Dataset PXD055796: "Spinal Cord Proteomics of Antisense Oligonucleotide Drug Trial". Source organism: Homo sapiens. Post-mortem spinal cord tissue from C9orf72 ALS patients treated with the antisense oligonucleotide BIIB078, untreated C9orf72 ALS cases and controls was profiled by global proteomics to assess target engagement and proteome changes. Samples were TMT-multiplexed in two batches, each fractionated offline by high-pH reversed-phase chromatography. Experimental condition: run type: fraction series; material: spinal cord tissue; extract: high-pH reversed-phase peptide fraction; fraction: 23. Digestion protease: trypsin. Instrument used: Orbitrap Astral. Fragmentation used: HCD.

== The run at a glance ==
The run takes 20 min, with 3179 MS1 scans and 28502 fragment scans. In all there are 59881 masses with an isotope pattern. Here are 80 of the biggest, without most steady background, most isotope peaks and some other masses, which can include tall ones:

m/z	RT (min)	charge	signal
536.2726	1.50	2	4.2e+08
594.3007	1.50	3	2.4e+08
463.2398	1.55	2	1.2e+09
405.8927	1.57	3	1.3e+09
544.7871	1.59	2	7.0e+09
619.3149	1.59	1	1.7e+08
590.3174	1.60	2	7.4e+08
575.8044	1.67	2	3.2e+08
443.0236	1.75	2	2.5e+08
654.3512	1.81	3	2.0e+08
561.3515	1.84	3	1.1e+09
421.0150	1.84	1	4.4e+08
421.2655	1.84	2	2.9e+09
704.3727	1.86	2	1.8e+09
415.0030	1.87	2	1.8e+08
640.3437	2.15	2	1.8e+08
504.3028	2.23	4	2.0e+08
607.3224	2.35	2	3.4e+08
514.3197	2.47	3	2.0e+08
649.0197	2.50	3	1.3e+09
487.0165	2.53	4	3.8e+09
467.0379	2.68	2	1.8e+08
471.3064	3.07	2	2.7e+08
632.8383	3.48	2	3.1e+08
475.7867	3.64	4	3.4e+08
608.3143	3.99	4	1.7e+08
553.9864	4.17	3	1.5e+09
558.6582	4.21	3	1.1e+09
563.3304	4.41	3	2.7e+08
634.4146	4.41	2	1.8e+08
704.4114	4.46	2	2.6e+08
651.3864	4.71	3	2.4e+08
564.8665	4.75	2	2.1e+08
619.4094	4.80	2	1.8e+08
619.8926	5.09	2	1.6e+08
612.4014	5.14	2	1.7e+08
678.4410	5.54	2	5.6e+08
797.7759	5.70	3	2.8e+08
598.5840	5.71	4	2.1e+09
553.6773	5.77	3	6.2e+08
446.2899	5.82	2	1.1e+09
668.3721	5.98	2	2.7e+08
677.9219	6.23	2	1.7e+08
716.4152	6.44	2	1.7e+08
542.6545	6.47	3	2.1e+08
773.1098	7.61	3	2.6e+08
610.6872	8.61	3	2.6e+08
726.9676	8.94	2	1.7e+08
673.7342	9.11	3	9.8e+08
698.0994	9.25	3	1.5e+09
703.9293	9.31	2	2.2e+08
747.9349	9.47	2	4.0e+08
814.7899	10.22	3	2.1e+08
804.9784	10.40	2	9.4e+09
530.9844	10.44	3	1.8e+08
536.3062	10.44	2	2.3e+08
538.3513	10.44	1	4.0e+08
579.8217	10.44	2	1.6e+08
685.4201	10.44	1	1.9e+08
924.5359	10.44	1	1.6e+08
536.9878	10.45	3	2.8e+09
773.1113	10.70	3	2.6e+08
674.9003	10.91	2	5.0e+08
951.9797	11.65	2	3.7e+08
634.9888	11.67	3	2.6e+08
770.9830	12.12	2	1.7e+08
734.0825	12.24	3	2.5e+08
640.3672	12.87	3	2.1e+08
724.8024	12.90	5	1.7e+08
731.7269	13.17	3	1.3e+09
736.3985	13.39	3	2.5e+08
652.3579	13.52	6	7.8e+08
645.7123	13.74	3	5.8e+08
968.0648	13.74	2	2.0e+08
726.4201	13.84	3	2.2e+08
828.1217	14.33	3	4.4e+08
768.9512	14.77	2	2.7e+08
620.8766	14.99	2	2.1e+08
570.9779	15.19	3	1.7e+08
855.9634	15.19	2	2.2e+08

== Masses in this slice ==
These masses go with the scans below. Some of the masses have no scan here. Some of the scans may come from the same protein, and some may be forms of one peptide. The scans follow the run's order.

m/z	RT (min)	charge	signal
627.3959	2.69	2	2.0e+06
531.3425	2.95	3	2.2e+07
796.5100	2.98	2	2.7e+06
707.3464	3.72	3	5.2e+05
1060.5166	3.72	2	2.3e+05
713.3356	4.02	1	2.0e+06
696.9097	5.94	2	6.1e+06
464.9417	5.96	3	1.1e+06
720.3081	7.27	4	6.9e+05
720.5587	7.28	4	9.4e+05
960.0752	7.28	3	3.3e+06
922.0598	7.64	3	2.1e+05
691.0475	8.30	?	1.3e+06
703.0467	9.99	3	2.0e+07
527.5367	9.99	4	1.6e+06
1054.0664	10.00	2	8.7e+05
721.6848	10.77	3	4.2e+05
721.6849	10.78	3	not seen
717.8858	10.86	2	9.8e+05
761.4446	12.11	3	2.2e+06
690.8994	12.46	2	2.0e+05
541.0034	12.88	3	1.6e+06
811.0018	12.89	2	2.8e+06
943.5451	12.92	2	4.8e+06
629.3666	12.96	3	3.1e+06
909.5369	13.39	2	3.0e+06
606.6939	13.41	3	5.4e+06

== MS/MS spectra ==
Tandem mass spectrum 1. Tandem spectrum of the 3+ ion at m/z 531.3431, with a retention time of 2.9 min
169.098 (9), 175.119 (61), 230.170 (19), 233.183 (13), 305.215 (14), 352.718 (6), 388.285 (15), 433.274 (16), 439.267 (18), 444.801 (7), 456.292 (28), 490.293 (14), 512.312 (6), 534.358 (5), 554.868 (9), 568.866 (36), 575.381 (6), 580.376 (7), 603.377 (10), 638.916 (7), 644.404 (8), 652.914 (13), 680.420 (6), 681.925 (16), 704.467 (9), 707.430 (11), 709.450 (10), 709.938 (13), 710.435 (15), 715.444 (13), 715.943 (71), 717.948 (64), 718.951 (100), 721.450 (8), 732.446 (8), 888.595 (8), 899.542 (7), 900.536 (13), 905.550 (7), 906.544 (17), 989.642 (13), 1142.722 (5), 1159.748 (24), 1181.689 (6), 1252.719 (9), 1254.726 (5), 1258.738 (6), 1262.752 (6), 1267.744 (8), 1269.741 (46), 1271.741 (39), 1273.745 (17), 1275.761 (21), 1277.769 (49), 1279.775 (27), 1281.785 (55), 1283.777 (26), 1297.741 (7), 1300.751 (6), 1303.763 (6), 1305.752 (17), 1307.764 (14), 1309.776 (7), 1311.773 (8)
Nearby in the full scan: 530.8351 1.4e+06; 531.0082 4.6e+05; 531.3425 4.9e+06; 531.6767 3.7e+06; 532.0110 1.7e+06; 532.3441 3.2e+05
Sequence: [TMTpro]-QGITK[TMTpro]PAIR
How sure: confident, 99%
From: Histone H4 (H4C1, P62805)
Matched peaks: 175.119 y1 | 305.215 tag ion | 433.274 b1 | 439.267 y4-NH3 | 444.801 y5++ | 456.292 y4 | 490.293 b2 | 568.866 b5++ | 575.381 a3 | 580.376 y8++ | 603.377 b3 | 644.404 b7-NH3++ | 652.914 b7++ | 709.450 b8++ | 888.595 y5 | 989.642 y6 | 1142.722 y8-NH3 | 1159.748 y8

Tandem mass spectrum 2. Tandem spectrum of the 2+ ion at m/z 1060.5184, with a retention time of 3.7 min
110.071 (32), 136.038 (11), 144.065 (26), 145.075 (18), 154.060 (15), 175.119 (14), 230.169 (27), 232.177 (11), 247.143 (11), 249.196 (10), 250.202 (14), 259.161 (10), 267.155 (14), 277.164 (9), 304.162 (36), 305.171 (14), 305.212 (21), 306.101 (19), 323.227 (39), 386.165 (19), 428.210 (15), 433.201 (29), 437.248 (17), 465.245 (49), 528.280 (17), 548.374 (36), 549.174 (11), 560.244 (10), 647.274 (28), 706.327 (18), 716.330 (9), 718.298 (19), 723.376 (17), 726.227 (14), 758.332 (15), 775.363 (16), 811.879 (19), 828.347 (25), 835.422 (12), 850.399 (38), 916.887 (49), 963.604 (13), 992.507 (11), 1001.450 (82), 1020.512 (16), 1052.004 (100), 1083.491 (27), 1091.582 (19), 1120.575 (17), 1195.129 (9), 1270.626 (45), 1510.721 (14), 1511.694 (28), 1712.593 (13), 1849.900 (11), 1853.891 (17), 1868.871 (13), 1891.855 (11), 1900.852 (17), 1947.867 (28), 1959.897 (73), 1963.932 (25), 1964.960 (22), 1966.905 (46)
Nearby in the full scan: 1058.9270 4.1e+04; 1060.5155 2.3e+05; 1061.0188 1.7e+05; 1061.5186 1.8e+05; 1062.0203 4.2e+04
Sequence: [TMTpro]-C[Carbamidomethyl]QQEGLVPEGGVEEER
How sure: confident, 99%
From: F-box only protein 2 (FBXO2, Q9UK22)
Matched peaks: 175.119 y1 | 304.162 y2 | 305.212 tag ion | 386.165 internal-QQE | 428.210 internal-QEGL | 433.201 y3 | 437.248 a1 | 465.245 b1 | 758.332 y7-NH3 | 775.363 y7 | 850.399 b4 | 1001.450 y9 | 1020.512 b6 | 1052.004 precursor-NH3++ | 1083.491 y10-NH3 | 1270.626 y12

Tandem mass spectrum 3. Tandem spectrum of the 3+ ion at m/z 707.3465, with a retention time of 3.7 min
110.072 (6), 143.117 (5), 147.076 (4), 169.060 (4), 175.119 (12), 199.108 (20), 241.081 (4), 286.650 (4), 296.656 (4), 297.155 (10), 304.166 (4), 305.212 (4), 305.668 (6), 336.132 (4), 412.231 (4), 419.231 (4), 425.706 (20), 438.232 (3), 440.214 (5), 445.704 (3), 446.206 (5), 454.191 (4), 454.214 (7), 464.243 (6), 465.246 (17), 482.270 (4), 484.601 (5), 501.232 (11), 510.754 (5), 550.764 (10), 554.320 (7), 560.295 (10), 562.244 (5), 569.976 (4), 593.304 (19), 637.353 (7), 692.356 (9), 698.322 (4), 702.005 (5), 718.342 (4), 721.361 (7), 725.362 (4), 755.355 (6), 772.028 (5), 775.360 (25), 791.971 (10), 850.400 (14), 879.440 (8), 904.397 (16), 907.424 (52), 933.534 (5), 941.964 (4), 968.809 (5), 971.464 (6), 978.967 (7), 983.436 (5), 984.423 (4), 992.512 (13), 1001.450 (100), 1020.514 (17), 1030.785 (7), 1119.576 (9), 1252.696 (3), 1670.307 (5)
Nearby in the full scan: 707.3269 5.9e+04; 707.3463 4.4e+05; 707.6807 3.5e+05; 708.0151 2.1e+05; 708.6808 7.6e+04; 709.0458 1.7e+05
Same neutral mass as scan 2, in a different charge state and at about the same time. Recurring here: scan 2's b1, b4, b6, y1, y2, y7 and y9.
Sequence: [TMTpro]-C[Carbamidomethyl]QQEGLVPEGGVEEER
How sure: confident, 99%
From: F-box only protein 2 (FBXO2, Q9UK22)
Matched peaks: 175.119 y1 | 304.166 y2 | 305.212 tag ion | 440.214 internal-PEGGV | 465.246 b1 | 501.232 y9++ | 550.764 y10++ | 562.244 y4 | 593.304 b2 | 718.342 y6 | 721.361 b3 | 755.355 y14-H2O++ | 775.360 y7 | 850.400 b4 | 904.397 y8 | 907.424 b5 | 983.436 y9-H2O | 984.423 y9-NH3 | 992.512 a6 | 1001.450 y9 | 1020.514 b6 | 1119.576 b7

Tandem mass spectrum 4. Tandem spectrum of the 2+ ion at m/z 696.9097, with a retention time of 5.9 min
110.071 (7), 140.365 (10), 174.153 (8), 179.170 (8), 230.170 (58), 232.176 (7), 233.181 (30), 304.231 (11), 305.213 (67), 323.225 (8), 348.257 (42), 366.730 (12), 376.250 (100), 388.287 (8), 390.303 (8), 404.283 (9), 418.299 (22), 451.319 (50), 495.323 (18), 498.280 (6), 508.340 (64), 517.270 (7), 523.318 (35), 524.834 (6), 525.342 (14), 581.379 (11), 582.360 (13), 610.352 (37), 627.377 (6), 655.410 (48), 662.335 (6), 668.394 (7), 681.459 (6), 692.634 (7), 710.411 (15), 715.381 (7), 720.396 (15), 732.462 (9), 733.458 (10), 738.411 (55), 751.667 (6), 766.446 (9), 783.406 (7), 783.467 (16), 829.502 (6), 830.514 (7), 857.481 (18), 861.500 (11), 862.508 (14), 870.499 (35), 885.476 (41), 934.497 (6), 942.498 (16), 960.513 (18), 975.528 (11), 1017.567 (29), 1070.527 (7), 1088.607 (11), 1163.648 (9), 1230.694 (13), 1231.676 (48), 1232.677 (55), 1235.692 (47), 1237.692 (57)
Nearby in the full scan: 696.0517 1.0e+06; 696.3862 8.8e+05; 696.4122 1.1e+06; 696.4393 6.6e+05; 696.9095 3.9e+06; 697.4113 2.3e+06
Sequence: [TMTpro]-AFSQFGK[TMTpro]
How sure: confident, 99%
From: Heterogeneous nuclear ribonucleoprotein Q (SYNCRIP, O60506)
Matched peaks: 305.213 tag ion | 348.257 a1 | 376.250 b1 | 451.319 y1 | 495.323 a2 | 508.340 y2 | 523.318 b2 | 582.360 a3 | 610.352 b3 | 655.410 y3 | 710.411 a4 | 720.396 b4-H2O | 738.411 b4 | 766.446 y4-NH3 | 783.467 y4 | 857.481 a5 | 870.499 y5 | 885.476 b5 | 942.498 b6 | 1017.567 y6

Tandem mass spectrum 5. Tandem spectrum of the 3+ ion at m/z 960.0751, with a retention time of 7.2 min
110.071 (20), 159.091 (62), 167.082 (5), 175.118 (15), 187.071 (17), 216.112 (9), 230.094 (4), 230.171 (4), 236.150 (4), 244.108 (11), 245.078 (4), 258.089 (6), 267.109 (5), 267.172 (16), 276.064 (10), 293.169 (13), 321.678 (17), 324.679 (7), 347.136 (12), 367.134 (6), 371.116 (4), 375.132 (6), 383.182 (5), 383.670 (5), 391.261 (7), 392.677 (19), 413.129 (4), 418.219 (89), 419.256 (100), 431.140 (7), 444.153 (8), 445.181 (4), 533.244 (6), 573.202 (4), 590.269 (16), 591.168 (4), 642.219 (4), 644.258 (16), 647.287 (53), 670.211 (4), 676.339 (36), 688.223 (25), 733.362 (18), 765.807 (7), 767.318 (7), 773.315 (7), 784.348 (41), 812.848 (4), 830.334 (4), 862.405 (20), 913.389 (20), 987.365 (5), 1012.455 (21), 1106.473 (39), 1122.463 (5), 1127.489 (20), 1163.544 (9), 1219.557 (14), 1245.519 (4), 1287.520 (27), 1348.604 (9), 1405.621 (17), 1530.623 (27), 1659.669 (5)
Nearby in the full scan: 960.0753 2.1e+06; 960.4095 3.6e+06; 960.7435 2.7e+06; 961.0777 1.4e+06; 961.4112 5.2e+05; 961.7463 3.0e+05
Sequence: [TMTpro]-NPC[Carbamidomethyl]GEEDLEGWC[Carbamidomethyl]DVEHGGDGWR
How sure: confident, 99%
From: F-box only protein 2 (FBXO2, Q9UK22)
Matched peaks: 110.071 immonium H | 159.091 immonium W | 175.118 y1 | 187.071 internal-GE | 216.112 internal-GW-CO | 230.094 internal-PC[Carbamidomethyl]-CO | 244.108 internal-GW | 245.078 internal-ED | 258.089 internal-PC[Carbamidomethyl] | 267.109 internal-EH | 276.064 internal-C[Carbamidomethyl]D | 367.134 internal-HGGD | 375.132 internal-C[Carbamidomethyl]DV | 383.670 y7-H2O++ | 391.261 a1 | 392.677 y7++ | 418.219 y3 | 419.256 b1 | 431.140 internal-GEED | 444.153 internal-PC[Carbamidomethyl]GE | 533.244 y4 | 590.269 y5 | 644.258 y11++ | 647.287 y6 | 676.339 b3 | 688.223 internal-PC[Carbamidomethyl]GEED | 733.362 b4 | 765.807 y13++ | 767.318 y7-NH3 | 784.348 y7 | 830.334 y14++ | 862.405 b5 | 913.389 y8 | 1012.455 y9 | 1106.473 b7 | 1127.489 y10 | 1219.557 b8 | 1287.520 y11 | 1348.604 b9 | 1405.621 b10 | 1530.623 y13 | 1659.669 y14

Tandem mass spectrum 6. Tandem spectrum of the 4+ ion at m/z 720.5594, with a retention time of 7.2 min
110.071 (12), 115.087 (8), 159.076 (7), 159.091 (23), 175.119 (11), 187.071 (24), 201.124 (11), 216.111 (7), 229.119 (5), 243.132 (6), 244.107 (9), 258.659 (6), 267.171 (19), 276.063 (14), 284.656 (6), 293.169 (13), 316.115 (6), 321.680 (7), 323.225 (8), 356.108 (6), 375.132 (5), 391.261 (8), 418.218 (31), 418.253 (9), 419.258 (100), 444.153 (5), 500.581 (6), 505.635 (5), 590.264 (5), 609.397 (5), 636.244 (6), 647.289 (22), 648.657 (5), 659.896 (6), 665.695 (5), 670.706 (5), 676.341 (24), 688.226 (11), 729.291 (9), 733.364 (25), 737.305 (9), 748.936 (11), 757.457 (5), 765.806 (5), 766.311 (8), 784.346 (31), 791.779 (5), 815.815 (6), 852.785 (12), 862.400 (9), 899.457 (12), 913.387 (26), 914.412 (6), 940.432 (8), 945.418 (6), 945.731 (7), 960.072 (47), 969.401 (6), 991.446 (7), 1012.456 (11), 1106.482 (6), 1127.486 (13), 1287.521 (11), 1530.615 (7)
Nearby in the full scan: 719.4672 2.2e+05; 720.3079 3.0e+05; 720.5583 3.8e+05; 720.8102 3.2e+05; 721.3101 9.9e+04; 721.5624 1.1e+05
Sequence: [TMTpro]-NPC[Carbamidomethyl]GEEDLEGWC[Carbamidomethyl]DVEHGGDGWR via the M+1 peak
How sure: confident, 99%
From: F-box only protein 2 (FBXO2, Q9UK22)
Matched peaks: 110.071 immonium H | 159.076 internal-GE-CO | 159.091 immonium W | 175.119 y1 | 187.071 internal-GE | 201.124 internal-DL-CO | 216.111 internal-GW-CO | 229.119 internal-DL | 243.132 internal-LE | 244.107 internal-GW | 276.063 internal-C[Carbamidomethyl]D | 316.115 internal-GEE | 375.132 internal-C[Carbamidomethyl]DV | 391.261 a1 | 418.218 y3 | 419.258 b1 | 444.153 internal-PC[Carbamidomethyl]GE | 590.264 y5 | 647.289 y6 | 676.341 b3 | 688.226 internal-PC[Carbamidomethyl]GEED | 733.364 b4 | 737.305 y12++ | 765.806 y13++ | 766.311 y13++ 13C | 784.346 y7 | 862.400 b5 | 913.387 y8 | 960.072 precursor+++ | 991.446 b6 | 1012.456 y9 | 1106.482 b7 | 1127.486 y10 | 1287.521 y11 | 1530.615 y13

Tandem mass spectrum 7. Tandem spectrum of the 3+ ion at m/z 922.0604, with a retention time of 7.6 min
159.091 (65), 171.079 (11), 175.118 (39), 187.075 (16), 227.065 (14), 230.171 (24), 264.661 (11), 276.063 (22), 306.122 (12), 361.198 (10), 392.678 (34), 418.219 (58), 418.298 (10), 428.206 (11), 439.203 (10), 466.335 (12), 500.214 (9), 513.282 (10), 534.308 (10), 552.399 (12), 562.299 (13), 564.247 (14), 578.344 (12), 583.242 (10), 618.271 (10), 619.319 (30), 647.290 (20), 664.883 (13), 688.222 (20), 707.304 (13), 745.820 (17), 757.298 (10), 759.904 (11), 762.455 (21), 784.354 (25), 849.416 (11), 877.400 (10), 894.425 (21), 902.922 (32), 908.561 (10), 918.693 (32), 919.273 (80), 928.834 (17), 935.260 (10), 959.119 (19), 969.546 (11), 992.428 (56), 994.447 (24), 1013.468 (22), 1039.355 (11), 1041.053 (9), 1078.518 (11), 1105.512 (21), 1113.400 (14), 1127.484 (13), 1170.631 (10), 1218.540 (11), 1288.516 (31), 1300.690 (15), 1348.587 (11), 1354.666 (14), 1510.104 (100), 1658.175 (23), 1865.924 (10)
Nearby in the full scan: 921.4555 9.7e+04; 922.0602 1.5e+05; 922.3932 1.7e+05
Against scan 5, the neutral mass is about 114.04 Da lighter. The peaks in common include that scan's y1, y3, y6, y7, y7++ and y10. Moved by the same mass: that scan's b3 to 562.299 (b2 here), b4 to 619.319 (b3 here), b7 to 992.428 (b6 here), b8 to 1105.512 (b7 here).
Sequence: [TMTpro]-PC[Carbamidomethyl]GEEDLEGWC[Carbamidomethyl]DVEHGGDGWR
How sure: confident, 99%
From: F-box only protein 2 (FBXO2, Q9UK22)
Matched peaks: 159.091 immonium W | 175.118 y1 | 361.198 y2 | 392.678 y7++ | 418.219 y3 | 534.308 a2 | 562.299 b2 | 564.247 y10++ | 619.319 b3 | 647.290 y6 | 757.298 y13-NH3++ | 784.354 y7 | 877.400 b5 | 992.428 b6 | 994.447 y9-H2O | 1105.512 b7 | 1127.484 y10

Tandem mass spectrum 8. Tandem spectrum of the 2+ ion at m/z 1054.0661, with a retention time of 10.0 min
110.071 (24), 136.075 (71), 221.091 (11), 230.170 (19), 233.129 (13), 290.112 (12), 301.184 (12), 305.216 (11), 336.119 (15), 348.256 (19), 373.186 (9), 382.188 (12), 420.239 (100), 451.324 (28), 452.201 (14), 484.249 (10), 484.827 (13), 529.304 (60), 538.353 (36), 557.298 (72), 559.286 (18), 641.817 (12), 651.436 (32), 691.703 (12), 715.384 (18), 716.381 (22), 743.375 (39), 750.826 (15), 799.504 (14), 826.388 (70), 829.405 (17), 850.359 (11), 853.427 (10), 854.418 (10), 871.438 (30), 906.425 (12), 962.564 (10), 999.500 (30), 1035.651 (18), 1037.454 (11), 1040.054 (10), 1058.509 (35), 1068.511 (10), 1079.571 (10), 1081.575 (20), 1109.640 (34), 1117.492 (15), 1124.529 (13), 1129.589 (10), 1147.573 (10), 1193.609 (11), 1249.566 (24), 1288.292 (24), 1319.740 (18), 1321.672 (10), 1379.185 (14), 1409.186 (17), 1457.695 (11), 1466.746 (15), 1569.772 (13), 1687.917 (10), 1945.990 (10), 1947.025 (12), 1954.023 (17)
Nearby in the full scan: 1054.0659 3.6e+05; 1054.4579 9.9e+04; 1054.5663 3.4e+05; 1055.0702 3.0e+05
Sequence: [TMTpro]-DHWQQFYFLSK[TMTpro]
How sure: confident, 99%
From: F-box only protein 2 (FBXO2, Q9UK22)
Matched peaks: 110.071 immonium H | 136.075 immonium Y | 305.216 tag ion | 420.239 b1 | 451.324 y1 | 452.201 internal-HWQ | 529.304 a2 | 538.353 y2 | 557.298 b2 | 651.436 y3 | 715.384 a3 | 743.375 b3 | 853.427 b4-H2O | 854.418 b4-NH3 | 871.438 b4 | 999.500 b5 | 1569.772 b9 | 1687.917 y10

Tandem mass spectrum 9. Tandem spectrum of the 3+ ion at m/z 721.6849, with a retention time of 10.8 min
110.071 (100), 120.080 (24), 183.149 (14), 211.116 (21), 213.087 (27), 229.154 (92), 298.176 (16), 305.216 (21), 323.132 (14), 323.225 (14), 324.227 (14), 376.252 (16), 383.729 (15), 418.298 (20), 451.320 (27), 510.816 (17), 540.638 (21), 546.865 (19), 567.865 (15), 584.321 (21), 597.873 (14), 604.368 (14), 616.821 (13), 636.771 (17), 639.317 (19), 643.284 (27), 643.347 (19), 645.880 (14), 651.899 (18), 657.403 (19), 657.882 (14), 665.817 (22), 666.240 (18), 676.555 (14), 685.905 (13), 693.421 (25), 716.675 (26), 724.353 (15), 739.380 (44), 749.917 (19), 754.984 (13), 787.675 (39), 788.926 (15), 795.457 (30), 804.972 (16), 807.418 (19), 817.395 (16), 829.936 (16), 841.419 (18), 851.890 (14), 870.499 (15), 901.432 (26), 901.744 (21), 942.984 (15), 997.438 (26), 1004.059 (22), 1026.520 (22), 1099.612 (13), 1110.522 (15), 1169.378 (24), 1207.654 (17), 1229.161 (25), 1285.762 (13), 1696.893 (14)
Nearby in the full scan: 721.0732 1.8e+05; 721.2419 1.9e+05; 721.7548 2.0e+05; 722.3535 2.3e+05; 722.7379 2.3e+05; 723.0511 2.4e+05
Sequence: [TMTpro]-AFEDDDITHVEGSVDPI
How sure: likely, 75%
From: Obg-like ATPase 1 (OLA1, Q9NTK5), if the peptide is right
Matched peaks: 110.071 immonium H | 120.080 immonium F | 229.154 y2 | 305.216 tag ion | 376.252 b1 | 665.817 b9-H2O++ | 724.353 b10++ | 851.890 b13-H2O++ | 901.432 b14-H2O++ | 997.438 b6 | 1110.522 b7

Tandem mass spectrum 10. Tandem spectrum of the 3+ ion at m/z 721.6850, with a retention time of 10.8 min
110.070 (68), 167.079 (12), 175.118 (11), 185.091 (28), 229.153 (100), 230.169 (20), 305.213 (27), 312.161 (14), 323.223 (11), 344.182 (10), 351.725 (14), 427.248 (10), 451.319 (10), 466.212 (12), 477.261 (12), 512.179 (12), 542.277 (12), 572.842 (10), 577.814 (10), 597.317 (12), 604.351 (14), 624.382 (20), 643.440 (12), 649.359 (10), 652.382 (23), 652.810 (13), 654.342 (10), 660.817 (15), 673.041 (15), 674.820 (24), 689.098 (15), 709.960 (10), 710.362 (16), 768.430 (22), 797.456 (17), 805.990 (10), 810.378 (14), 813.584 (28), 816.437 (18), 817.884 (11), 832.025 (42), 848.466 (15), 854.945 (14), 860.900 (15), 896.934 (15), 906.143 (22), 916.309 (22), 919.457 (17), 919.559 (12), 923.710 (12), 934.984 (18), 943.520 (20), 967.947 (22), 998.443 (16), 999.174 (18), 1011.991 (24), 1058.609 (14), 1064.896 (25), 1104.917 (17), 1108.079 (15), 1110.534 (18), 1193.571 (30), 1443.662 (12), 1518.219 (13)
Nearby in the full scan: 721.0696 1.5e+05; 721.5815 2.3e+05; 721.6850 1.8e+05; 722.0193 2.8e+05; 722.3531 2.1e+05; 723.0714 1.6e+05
Sequence: [TMTpro]-AFEDDDITHVEGSVDPI
How sure: possible, 55%
From: Obg-like ATPase 1 (OLA1, Q9NTK5), if the peptide is right
Matched peaks: 110.070 immonium H | 229.153 y2 | 305.213 tag ion | 344.182 y3 | 674.820 b9++ | 860.900 b13++ | 967.947 b15++ | 1110.534 b7 | 1193.571 b8-H2O

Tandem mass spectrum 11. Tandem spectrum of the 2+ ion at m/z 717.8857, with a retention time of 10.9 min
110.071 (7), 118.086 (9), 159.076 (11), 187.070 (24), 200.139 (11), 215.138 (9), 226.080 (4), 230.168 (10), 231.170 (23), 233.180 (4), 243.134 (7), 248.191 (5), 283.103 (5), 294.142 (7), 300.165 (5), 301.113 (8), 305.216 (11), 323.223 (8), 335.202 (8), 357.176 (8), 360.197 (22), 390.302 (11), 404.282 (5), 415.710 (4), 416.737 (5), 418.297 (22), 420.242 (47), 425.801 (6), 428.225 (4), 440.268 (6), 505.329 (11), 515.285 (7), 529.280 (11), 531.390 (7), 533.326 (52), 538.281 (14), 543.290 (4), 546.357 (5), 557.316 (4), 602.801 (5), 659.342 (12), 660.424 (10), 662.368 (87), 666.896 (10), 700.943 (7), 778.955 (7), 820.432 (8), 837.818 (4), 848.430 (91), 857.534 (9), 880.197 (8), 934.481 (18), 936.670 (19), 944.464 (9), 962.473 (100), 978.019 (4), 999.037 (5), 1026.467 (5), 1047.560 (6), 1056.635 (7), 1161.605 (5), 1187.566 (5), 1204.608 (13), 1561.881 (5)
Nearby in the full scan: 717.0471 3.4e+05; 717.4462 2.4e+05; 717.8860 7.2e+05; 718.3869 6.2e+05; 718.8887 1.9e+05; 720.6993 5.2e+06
Sequence: [TMTpro]-DLEGENIEIV
How sure: confident, 99%
From: Heterogeneous nuclear ribonucleoprotein Q (SYNCRIP, O60506)
Matched peaks: 118.086 y1 | 159.076 internal-EG-CO | 187.070 internal-EG | 215.138 internal-LE-CO | 231.170 y2 | 243.134 internal-LE | 283.103 internal-GEN-H2O | 301.113 internal-GEN | 305.216 tag ion | 357.176 internal-ENI | 420.242 b1 | 505.329 a2 | 533.326 b2 | 662.368 b3 | 820.432 a5 | 848.430 b5 | 934.481 a6 | 944.464 b6-H2O | 962.473 b6 | 1187.566 b8-NH3 | 1204.608 b8

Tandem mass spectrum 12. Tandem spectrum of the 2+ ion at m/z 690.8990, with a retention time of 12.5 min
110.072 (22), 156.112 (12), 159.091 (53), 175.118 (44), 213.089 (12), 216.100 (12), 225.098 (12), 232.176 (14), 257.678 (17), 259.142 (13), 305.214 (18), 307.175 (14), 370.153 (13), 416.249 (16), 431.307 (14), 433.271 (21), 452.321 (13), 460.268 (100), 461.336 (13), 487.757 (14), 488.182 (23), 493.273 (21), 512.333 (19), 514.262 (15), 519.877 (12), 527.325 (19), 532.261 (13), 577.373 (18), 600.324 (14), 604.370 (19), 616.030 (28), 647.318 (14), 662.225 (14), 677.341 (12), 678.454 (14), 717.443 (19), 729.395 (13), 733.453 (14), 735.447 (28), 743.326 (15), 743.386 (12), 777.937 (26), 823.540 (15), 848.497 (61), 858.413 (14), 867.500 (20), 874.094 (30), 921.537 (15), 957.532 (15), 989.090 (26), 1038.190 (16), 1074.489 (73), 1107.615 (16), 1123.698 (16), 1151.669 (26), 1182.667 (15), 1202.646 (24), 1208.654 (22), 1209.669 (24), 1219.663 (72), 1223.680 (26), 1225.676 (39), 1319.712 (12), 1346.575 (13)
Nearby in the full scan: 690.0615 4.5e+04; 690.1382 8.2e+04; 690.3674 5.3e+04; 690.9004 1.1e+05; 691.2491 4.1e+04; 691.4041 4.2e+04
Sequence: [TMTpro]-QFLIDWVR
How sure: unlikely, 30%
From: ATP-dependent RNA helicase DHX29 (DHX29, Q7Z478), if the peptide is right
Matched peaks: 159.091 immonium W | 175.118 y1 | 305.214 tag ion | 433.271 b1 | 460.268 y3 | 921.537 b5 | 1107.615 b6

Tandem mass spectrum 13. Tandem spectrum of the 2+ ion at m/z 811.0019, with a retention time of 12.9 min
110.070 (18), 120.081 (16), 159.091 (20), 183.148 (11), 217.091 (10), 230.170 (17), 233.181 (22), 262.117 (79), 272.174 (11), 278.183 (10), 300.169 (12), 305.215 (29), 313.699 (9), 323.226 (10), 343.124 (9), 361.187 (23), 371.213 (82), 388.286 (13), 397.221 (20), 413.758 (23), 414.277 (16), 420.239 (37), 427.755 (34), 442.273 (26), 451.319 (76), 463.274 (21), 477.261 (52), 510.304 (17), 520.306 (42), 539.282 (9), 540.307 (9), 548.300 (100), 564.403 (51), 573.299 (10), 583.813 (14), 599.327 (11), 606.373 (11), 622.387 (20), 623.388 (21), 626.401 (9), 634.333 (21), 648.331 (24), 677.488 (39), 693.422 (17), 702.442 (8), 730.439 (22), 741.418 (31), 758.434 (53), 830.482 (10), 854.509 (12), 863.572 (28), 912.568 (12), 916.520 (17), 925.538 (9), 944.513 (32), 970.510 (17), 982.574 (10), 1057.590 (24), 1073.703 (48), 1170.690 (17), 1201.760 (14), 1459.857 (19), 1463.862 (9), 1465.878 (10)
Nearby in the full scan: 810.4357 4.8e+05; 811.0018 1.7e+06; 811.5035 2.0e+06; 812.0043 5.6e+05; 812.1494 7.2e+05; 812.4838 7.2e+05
Sequence: [TMTpro]-DGAPLWLLK[TMTpro]
How sure: confident, 99%
From: F-box only protein 2 (FBXO2, Q9UK22)
Matched peaks: 159.091 immonium W | 272.174 internal-LW-CO | 300.169 internal-LW | 305.215 tag ion | 397.221 internal-PLW | 420.239 b1 | 451.319 y1 | 477.261 b2 | 510.304 internal-PLWL | 520.306 a3 | 548.300 b3 | 564.403 y2 | 623.388 internal-PLWLL | 677.488 y3 | 730.439 a5 | 758.434 b5 | 863.572 y4 | 916.520 a6 | 944.513 b6 | 1057.590 b7 | 1073.703 y6 | 1170.690 b8 | 1201.760 y8

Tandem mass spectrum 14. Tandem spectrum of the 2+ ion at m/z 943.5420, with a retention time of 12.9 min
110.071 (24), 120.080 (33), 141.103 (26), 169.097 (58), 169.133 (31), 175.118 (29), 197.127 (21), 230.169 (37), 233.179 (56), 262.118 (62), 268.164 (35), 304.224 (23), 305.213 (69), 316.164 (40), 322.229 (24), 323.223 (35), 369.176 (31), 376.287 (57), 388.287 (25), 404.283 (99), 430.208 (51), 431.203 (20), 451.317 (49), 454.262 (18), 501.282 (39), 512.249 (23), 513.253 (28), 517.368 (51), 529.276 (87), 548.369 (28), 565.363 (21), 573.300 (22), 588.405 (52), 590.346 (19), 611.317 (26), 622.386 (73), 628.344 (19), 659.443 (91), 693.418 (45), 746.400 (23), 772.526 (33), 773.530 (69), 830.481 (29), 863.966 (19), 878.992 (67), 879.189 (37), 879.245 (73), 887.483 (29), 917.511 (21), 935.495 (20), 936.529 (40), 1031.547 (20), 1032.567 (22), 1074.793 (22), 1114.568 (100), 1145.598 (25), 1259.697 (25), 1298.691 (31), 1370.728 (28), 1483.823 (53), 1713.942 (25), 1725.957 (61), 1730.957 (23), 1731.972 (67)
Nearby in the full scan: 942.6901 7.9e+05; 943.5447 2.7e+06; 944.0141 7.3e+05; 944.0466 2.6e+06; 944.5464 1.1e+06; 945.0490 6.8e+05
Sequence: [TMTpro]-VLAALPAAELVQAC[Carbamidomethyl]R
How sure: confident, 99%
From: F-box only protein 2 (FBXO2, Q9UK22)
Matched peaks: 175.118 y1 | 305.213 tag ion | 369.176 internal-PAAE | 376.287 a1 | 404.283 b1 | 517.368 b2 | 588.405 b3 | 659.443 b4 | 746.400 y6 | 772.526 b5 | 1114.568 y10 | 1298.691 y12

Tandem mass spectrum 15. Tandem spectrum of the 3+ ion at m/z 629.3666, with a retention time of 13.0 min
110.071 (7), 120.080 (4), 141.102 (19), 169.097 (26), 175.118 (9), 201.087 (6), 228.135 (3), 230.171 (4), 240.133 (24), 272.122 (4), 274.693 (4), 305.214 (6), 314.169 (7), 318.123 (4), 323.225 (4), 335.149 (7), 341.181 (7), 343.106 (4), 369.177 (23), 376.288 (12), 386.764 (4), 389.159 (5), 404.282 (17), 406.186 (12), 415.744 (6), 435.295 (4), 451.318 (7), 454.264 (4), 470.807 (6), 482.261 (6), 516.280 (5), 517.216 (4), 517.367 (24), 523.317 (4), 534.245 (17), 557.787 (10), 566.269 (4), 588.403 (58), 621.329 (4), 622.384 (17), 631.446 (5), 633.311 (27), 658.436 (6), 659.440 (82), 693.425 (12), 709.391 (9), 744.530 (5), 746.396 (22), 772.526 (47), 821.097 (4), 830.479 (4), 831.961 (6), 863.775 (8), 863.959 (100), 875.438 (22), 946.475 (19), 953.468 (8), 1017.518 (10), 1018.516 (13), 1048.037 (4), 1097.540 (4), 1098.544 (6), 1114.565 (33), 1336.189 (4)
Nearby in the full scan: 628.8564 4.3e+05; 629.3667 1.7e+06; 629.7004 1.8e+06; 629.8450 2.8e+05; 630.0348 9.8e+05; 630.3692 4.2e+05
Same neutral mass as scan 14, at another charge and at about the same time. Recurring here: scan 14's b1, b2, b3, b4, b5, y1, y6 and y10.
Sequence: [TMTpro]-VLAALPAAELVQAC[Carbamidomethyl]R
How sure: confident, 99%
From: F-box only protein 2 (FBXO2, Q9UK22)
Matched peaks: 141.102 internal-PA-CO | 169.097 internal-PA | 175.118 y1 | 201.087 internal-AE | 228.135 internal-VQ | 240.133 internal-PAA | 272.122 internal-AAE | 305.214 tag ion | 314.169 internal-AEL | 318.123 y2-NH3 | 335.149 y2 | 369.177 internal-PAAE | 376.288 a1 | 389.159 y3-NH3 | 404.282 b1 | 406.186 y3 | 482.261 internal-PAAEL | 517.216 y4-NH3 | 517.367 b2 | 534.245 y4 | 557.787 y10++ | 588.403 b3 | 631.446 a4 | 633.311 y5 | 659.440 b4 | 744.530 a5 | 746.396 y6 | 772.526 b5 | 875.438 y7 | 946.475 y8 | 1017.518 y9 | 1097.540 y10-NH3 | 1098.544 y10-NH3 13C | 1114.565 y10

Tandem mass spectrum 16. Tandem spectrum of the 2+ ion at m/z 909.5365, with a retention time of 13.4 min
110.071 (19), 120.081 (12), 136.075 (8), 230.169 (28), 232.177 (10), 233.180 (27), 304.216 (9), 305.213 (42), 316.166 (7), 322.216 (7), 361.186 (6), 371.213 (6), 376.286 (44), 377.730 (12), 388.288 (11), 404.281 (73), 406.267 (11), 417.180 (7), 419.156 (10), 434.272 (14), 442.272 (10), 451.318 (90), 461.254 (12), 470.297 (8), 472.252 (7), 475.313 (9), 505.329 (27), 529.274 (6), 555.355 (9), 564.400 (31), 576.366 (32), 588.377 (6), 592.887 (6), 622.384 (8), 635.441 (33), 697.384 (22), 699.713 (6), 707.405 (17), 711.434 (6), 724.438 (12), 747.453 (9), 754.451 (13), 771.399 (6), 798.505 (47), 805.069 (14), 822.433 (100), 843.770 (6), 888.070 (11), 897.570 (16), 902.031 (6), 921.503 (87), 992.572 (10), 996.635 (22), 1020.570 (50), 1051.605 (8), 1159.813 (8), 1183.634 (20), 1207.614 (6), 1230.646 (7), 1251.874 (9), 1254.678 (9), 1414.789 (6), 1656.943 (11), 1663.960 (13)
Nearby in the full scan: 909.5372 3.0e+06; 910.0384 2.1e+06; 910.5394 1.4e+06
Sequence: [TMTpro]-VTAMDVVYALK[TMTpro]
How sure: confident, 99%
From: Histone H4 (H4C1, P62805)
Matched peaks: 136.075 immonium Y | 305.213 tag ion | 376.286 a1 | 404.281 b1 | 417.180 internal-AMDV | 419.156 internal-TAMD | 451.318 y1 | 505.329 b2 | 564.400 y2 | 576.366 b3 | 635.441 y3 | 707.405 b4 | 798.505 y4 | 822.433 b5 | 897.570 y5 | 921.503 b6 | 992.572 a7 | 996.635 y6 | 1020.570 b7 | 1183.634 b8 | 1254.678 b9 | 1414.789 y10

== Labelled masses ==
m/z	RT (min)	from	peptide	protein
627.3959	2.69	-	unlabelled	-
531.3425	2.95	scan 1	[TMTpro]-QGITK[TMTpro]PAIR	H4C1
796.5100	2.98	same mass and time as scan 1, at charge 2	[TMTpro]-QGITK[TMTpro]PAIR	H4C1
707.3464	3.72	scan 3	[TMTpro]-C[Carbamidomethyl]QQEGLVPEGGVEEER	FBXO2
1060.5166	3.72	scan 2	[TMTpro]-C[Carbamidomethyl]QQEGLVPEGGVEEER	FBXO2
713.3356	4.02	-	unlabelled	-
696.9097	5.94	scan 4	[TMTpro]-AFSQFGK[TMTpro]	SYNCRIP
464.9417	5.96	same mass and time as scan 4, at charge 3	[TMTpro]-AFSQFGK[TMTpro]	SYNCRIP
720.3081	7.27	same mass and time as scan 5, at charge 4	[TMTpro]-NPC[Carbamidomethyl]GEEDLEGWC[Carbamidomethyl]DVEHGGDGWR	FBXO2
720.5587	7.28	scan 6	[TMTpro]-NPC[Carbamidomethyl]GEEDLEGWC[Carbamidomethyl]DVEHGGDGWR via the M+1 peak	FBXO2
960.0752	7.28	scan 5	[TMTpro]-NPC[Carbamidomethyl]GEEDLEGWC[Carbamidomethyl]DVEHGGDGWR	FBXO2
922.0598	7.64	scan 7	[TMTpro]-PC[Carbamidomethyl]GEEDLEGWC[Carbamidomethyl]DVEHGGDGWR	FBXO2
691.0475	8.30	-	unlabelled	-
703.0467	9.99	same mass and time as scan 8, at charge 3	[TMTpro]-DHWQQFYFLSK[TMTpro]	FBXO2
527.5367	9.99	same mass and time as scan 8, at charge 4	[TMTpro]-DHWQQFYFLSK[TMTpro]	FBXO2
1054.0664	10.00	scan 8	[TMTpro]-DHWQQFYFLSK[TMTpro]	FBXO2
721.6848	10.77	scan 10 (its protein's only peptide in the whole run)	[TMTpro]-AFEDDDITHVEGSVDPI (uncertain)	OLA1, if the peptide is right (rests on one peptide)
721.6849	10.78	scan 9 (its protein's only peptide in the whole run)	[TMTpro]-AFEDDDITHVEGSVDPI (uncertain)	OLA1, if the peptide is right (rests on one peptide)
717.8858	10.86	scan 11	[TMTpro]-DLEGENIEIV	SYNCRIP
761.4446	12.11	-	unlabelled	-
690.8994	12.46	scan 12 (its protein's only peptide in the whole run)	[TMTpro]-QFLIDWVR (only a guess)	DHX29, if the peptide is right (rests on one peptide)
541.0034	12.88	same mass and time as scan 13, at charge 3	[TMTpro]-DGAPLWLLK[TMTpro]	FBXO2
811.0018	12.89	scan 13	[TMTpro]-DGAPLWLLK[TMTpro]	FBXO2
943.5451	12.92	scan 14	[TMTpro]-VLAALPAAELVQAC[Carbamidomethyl]R	FBXO2
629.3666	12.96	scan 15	[TMTpro]-VLAALPAAELVQAC[Carbamidomethyl]R	FBXO2
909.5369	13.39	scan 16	[TMTpro]-VTAMDVVYALK[TMTpro]	H4C1
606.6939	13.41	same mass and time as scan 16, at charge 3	[TMTpro]-VTAMDVVYALK[TMTpro]	H4C1

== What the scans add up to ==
- Scans 1 and 16: 2 peptides of Histone H4 (H4C1, P62805). These scans cover residues 28-36 and 82-92 of its 103 residues.
- Scans 2, 3, 5, 6, 7, 8, 13, 14 and 15: 6 peptides of F-box only protein 2 (FBXO2, Q9UK22). These scans cover residues 58-72, 83-118 and 126-147 of its 296 residues.
- Scans 4 and 11: 2 peptides of Heterogeneous nuclear ribonucleoprotein Q (SYNCRIP, O60506). These scans cover residues 357-363 and 395-404 of its 623 residues.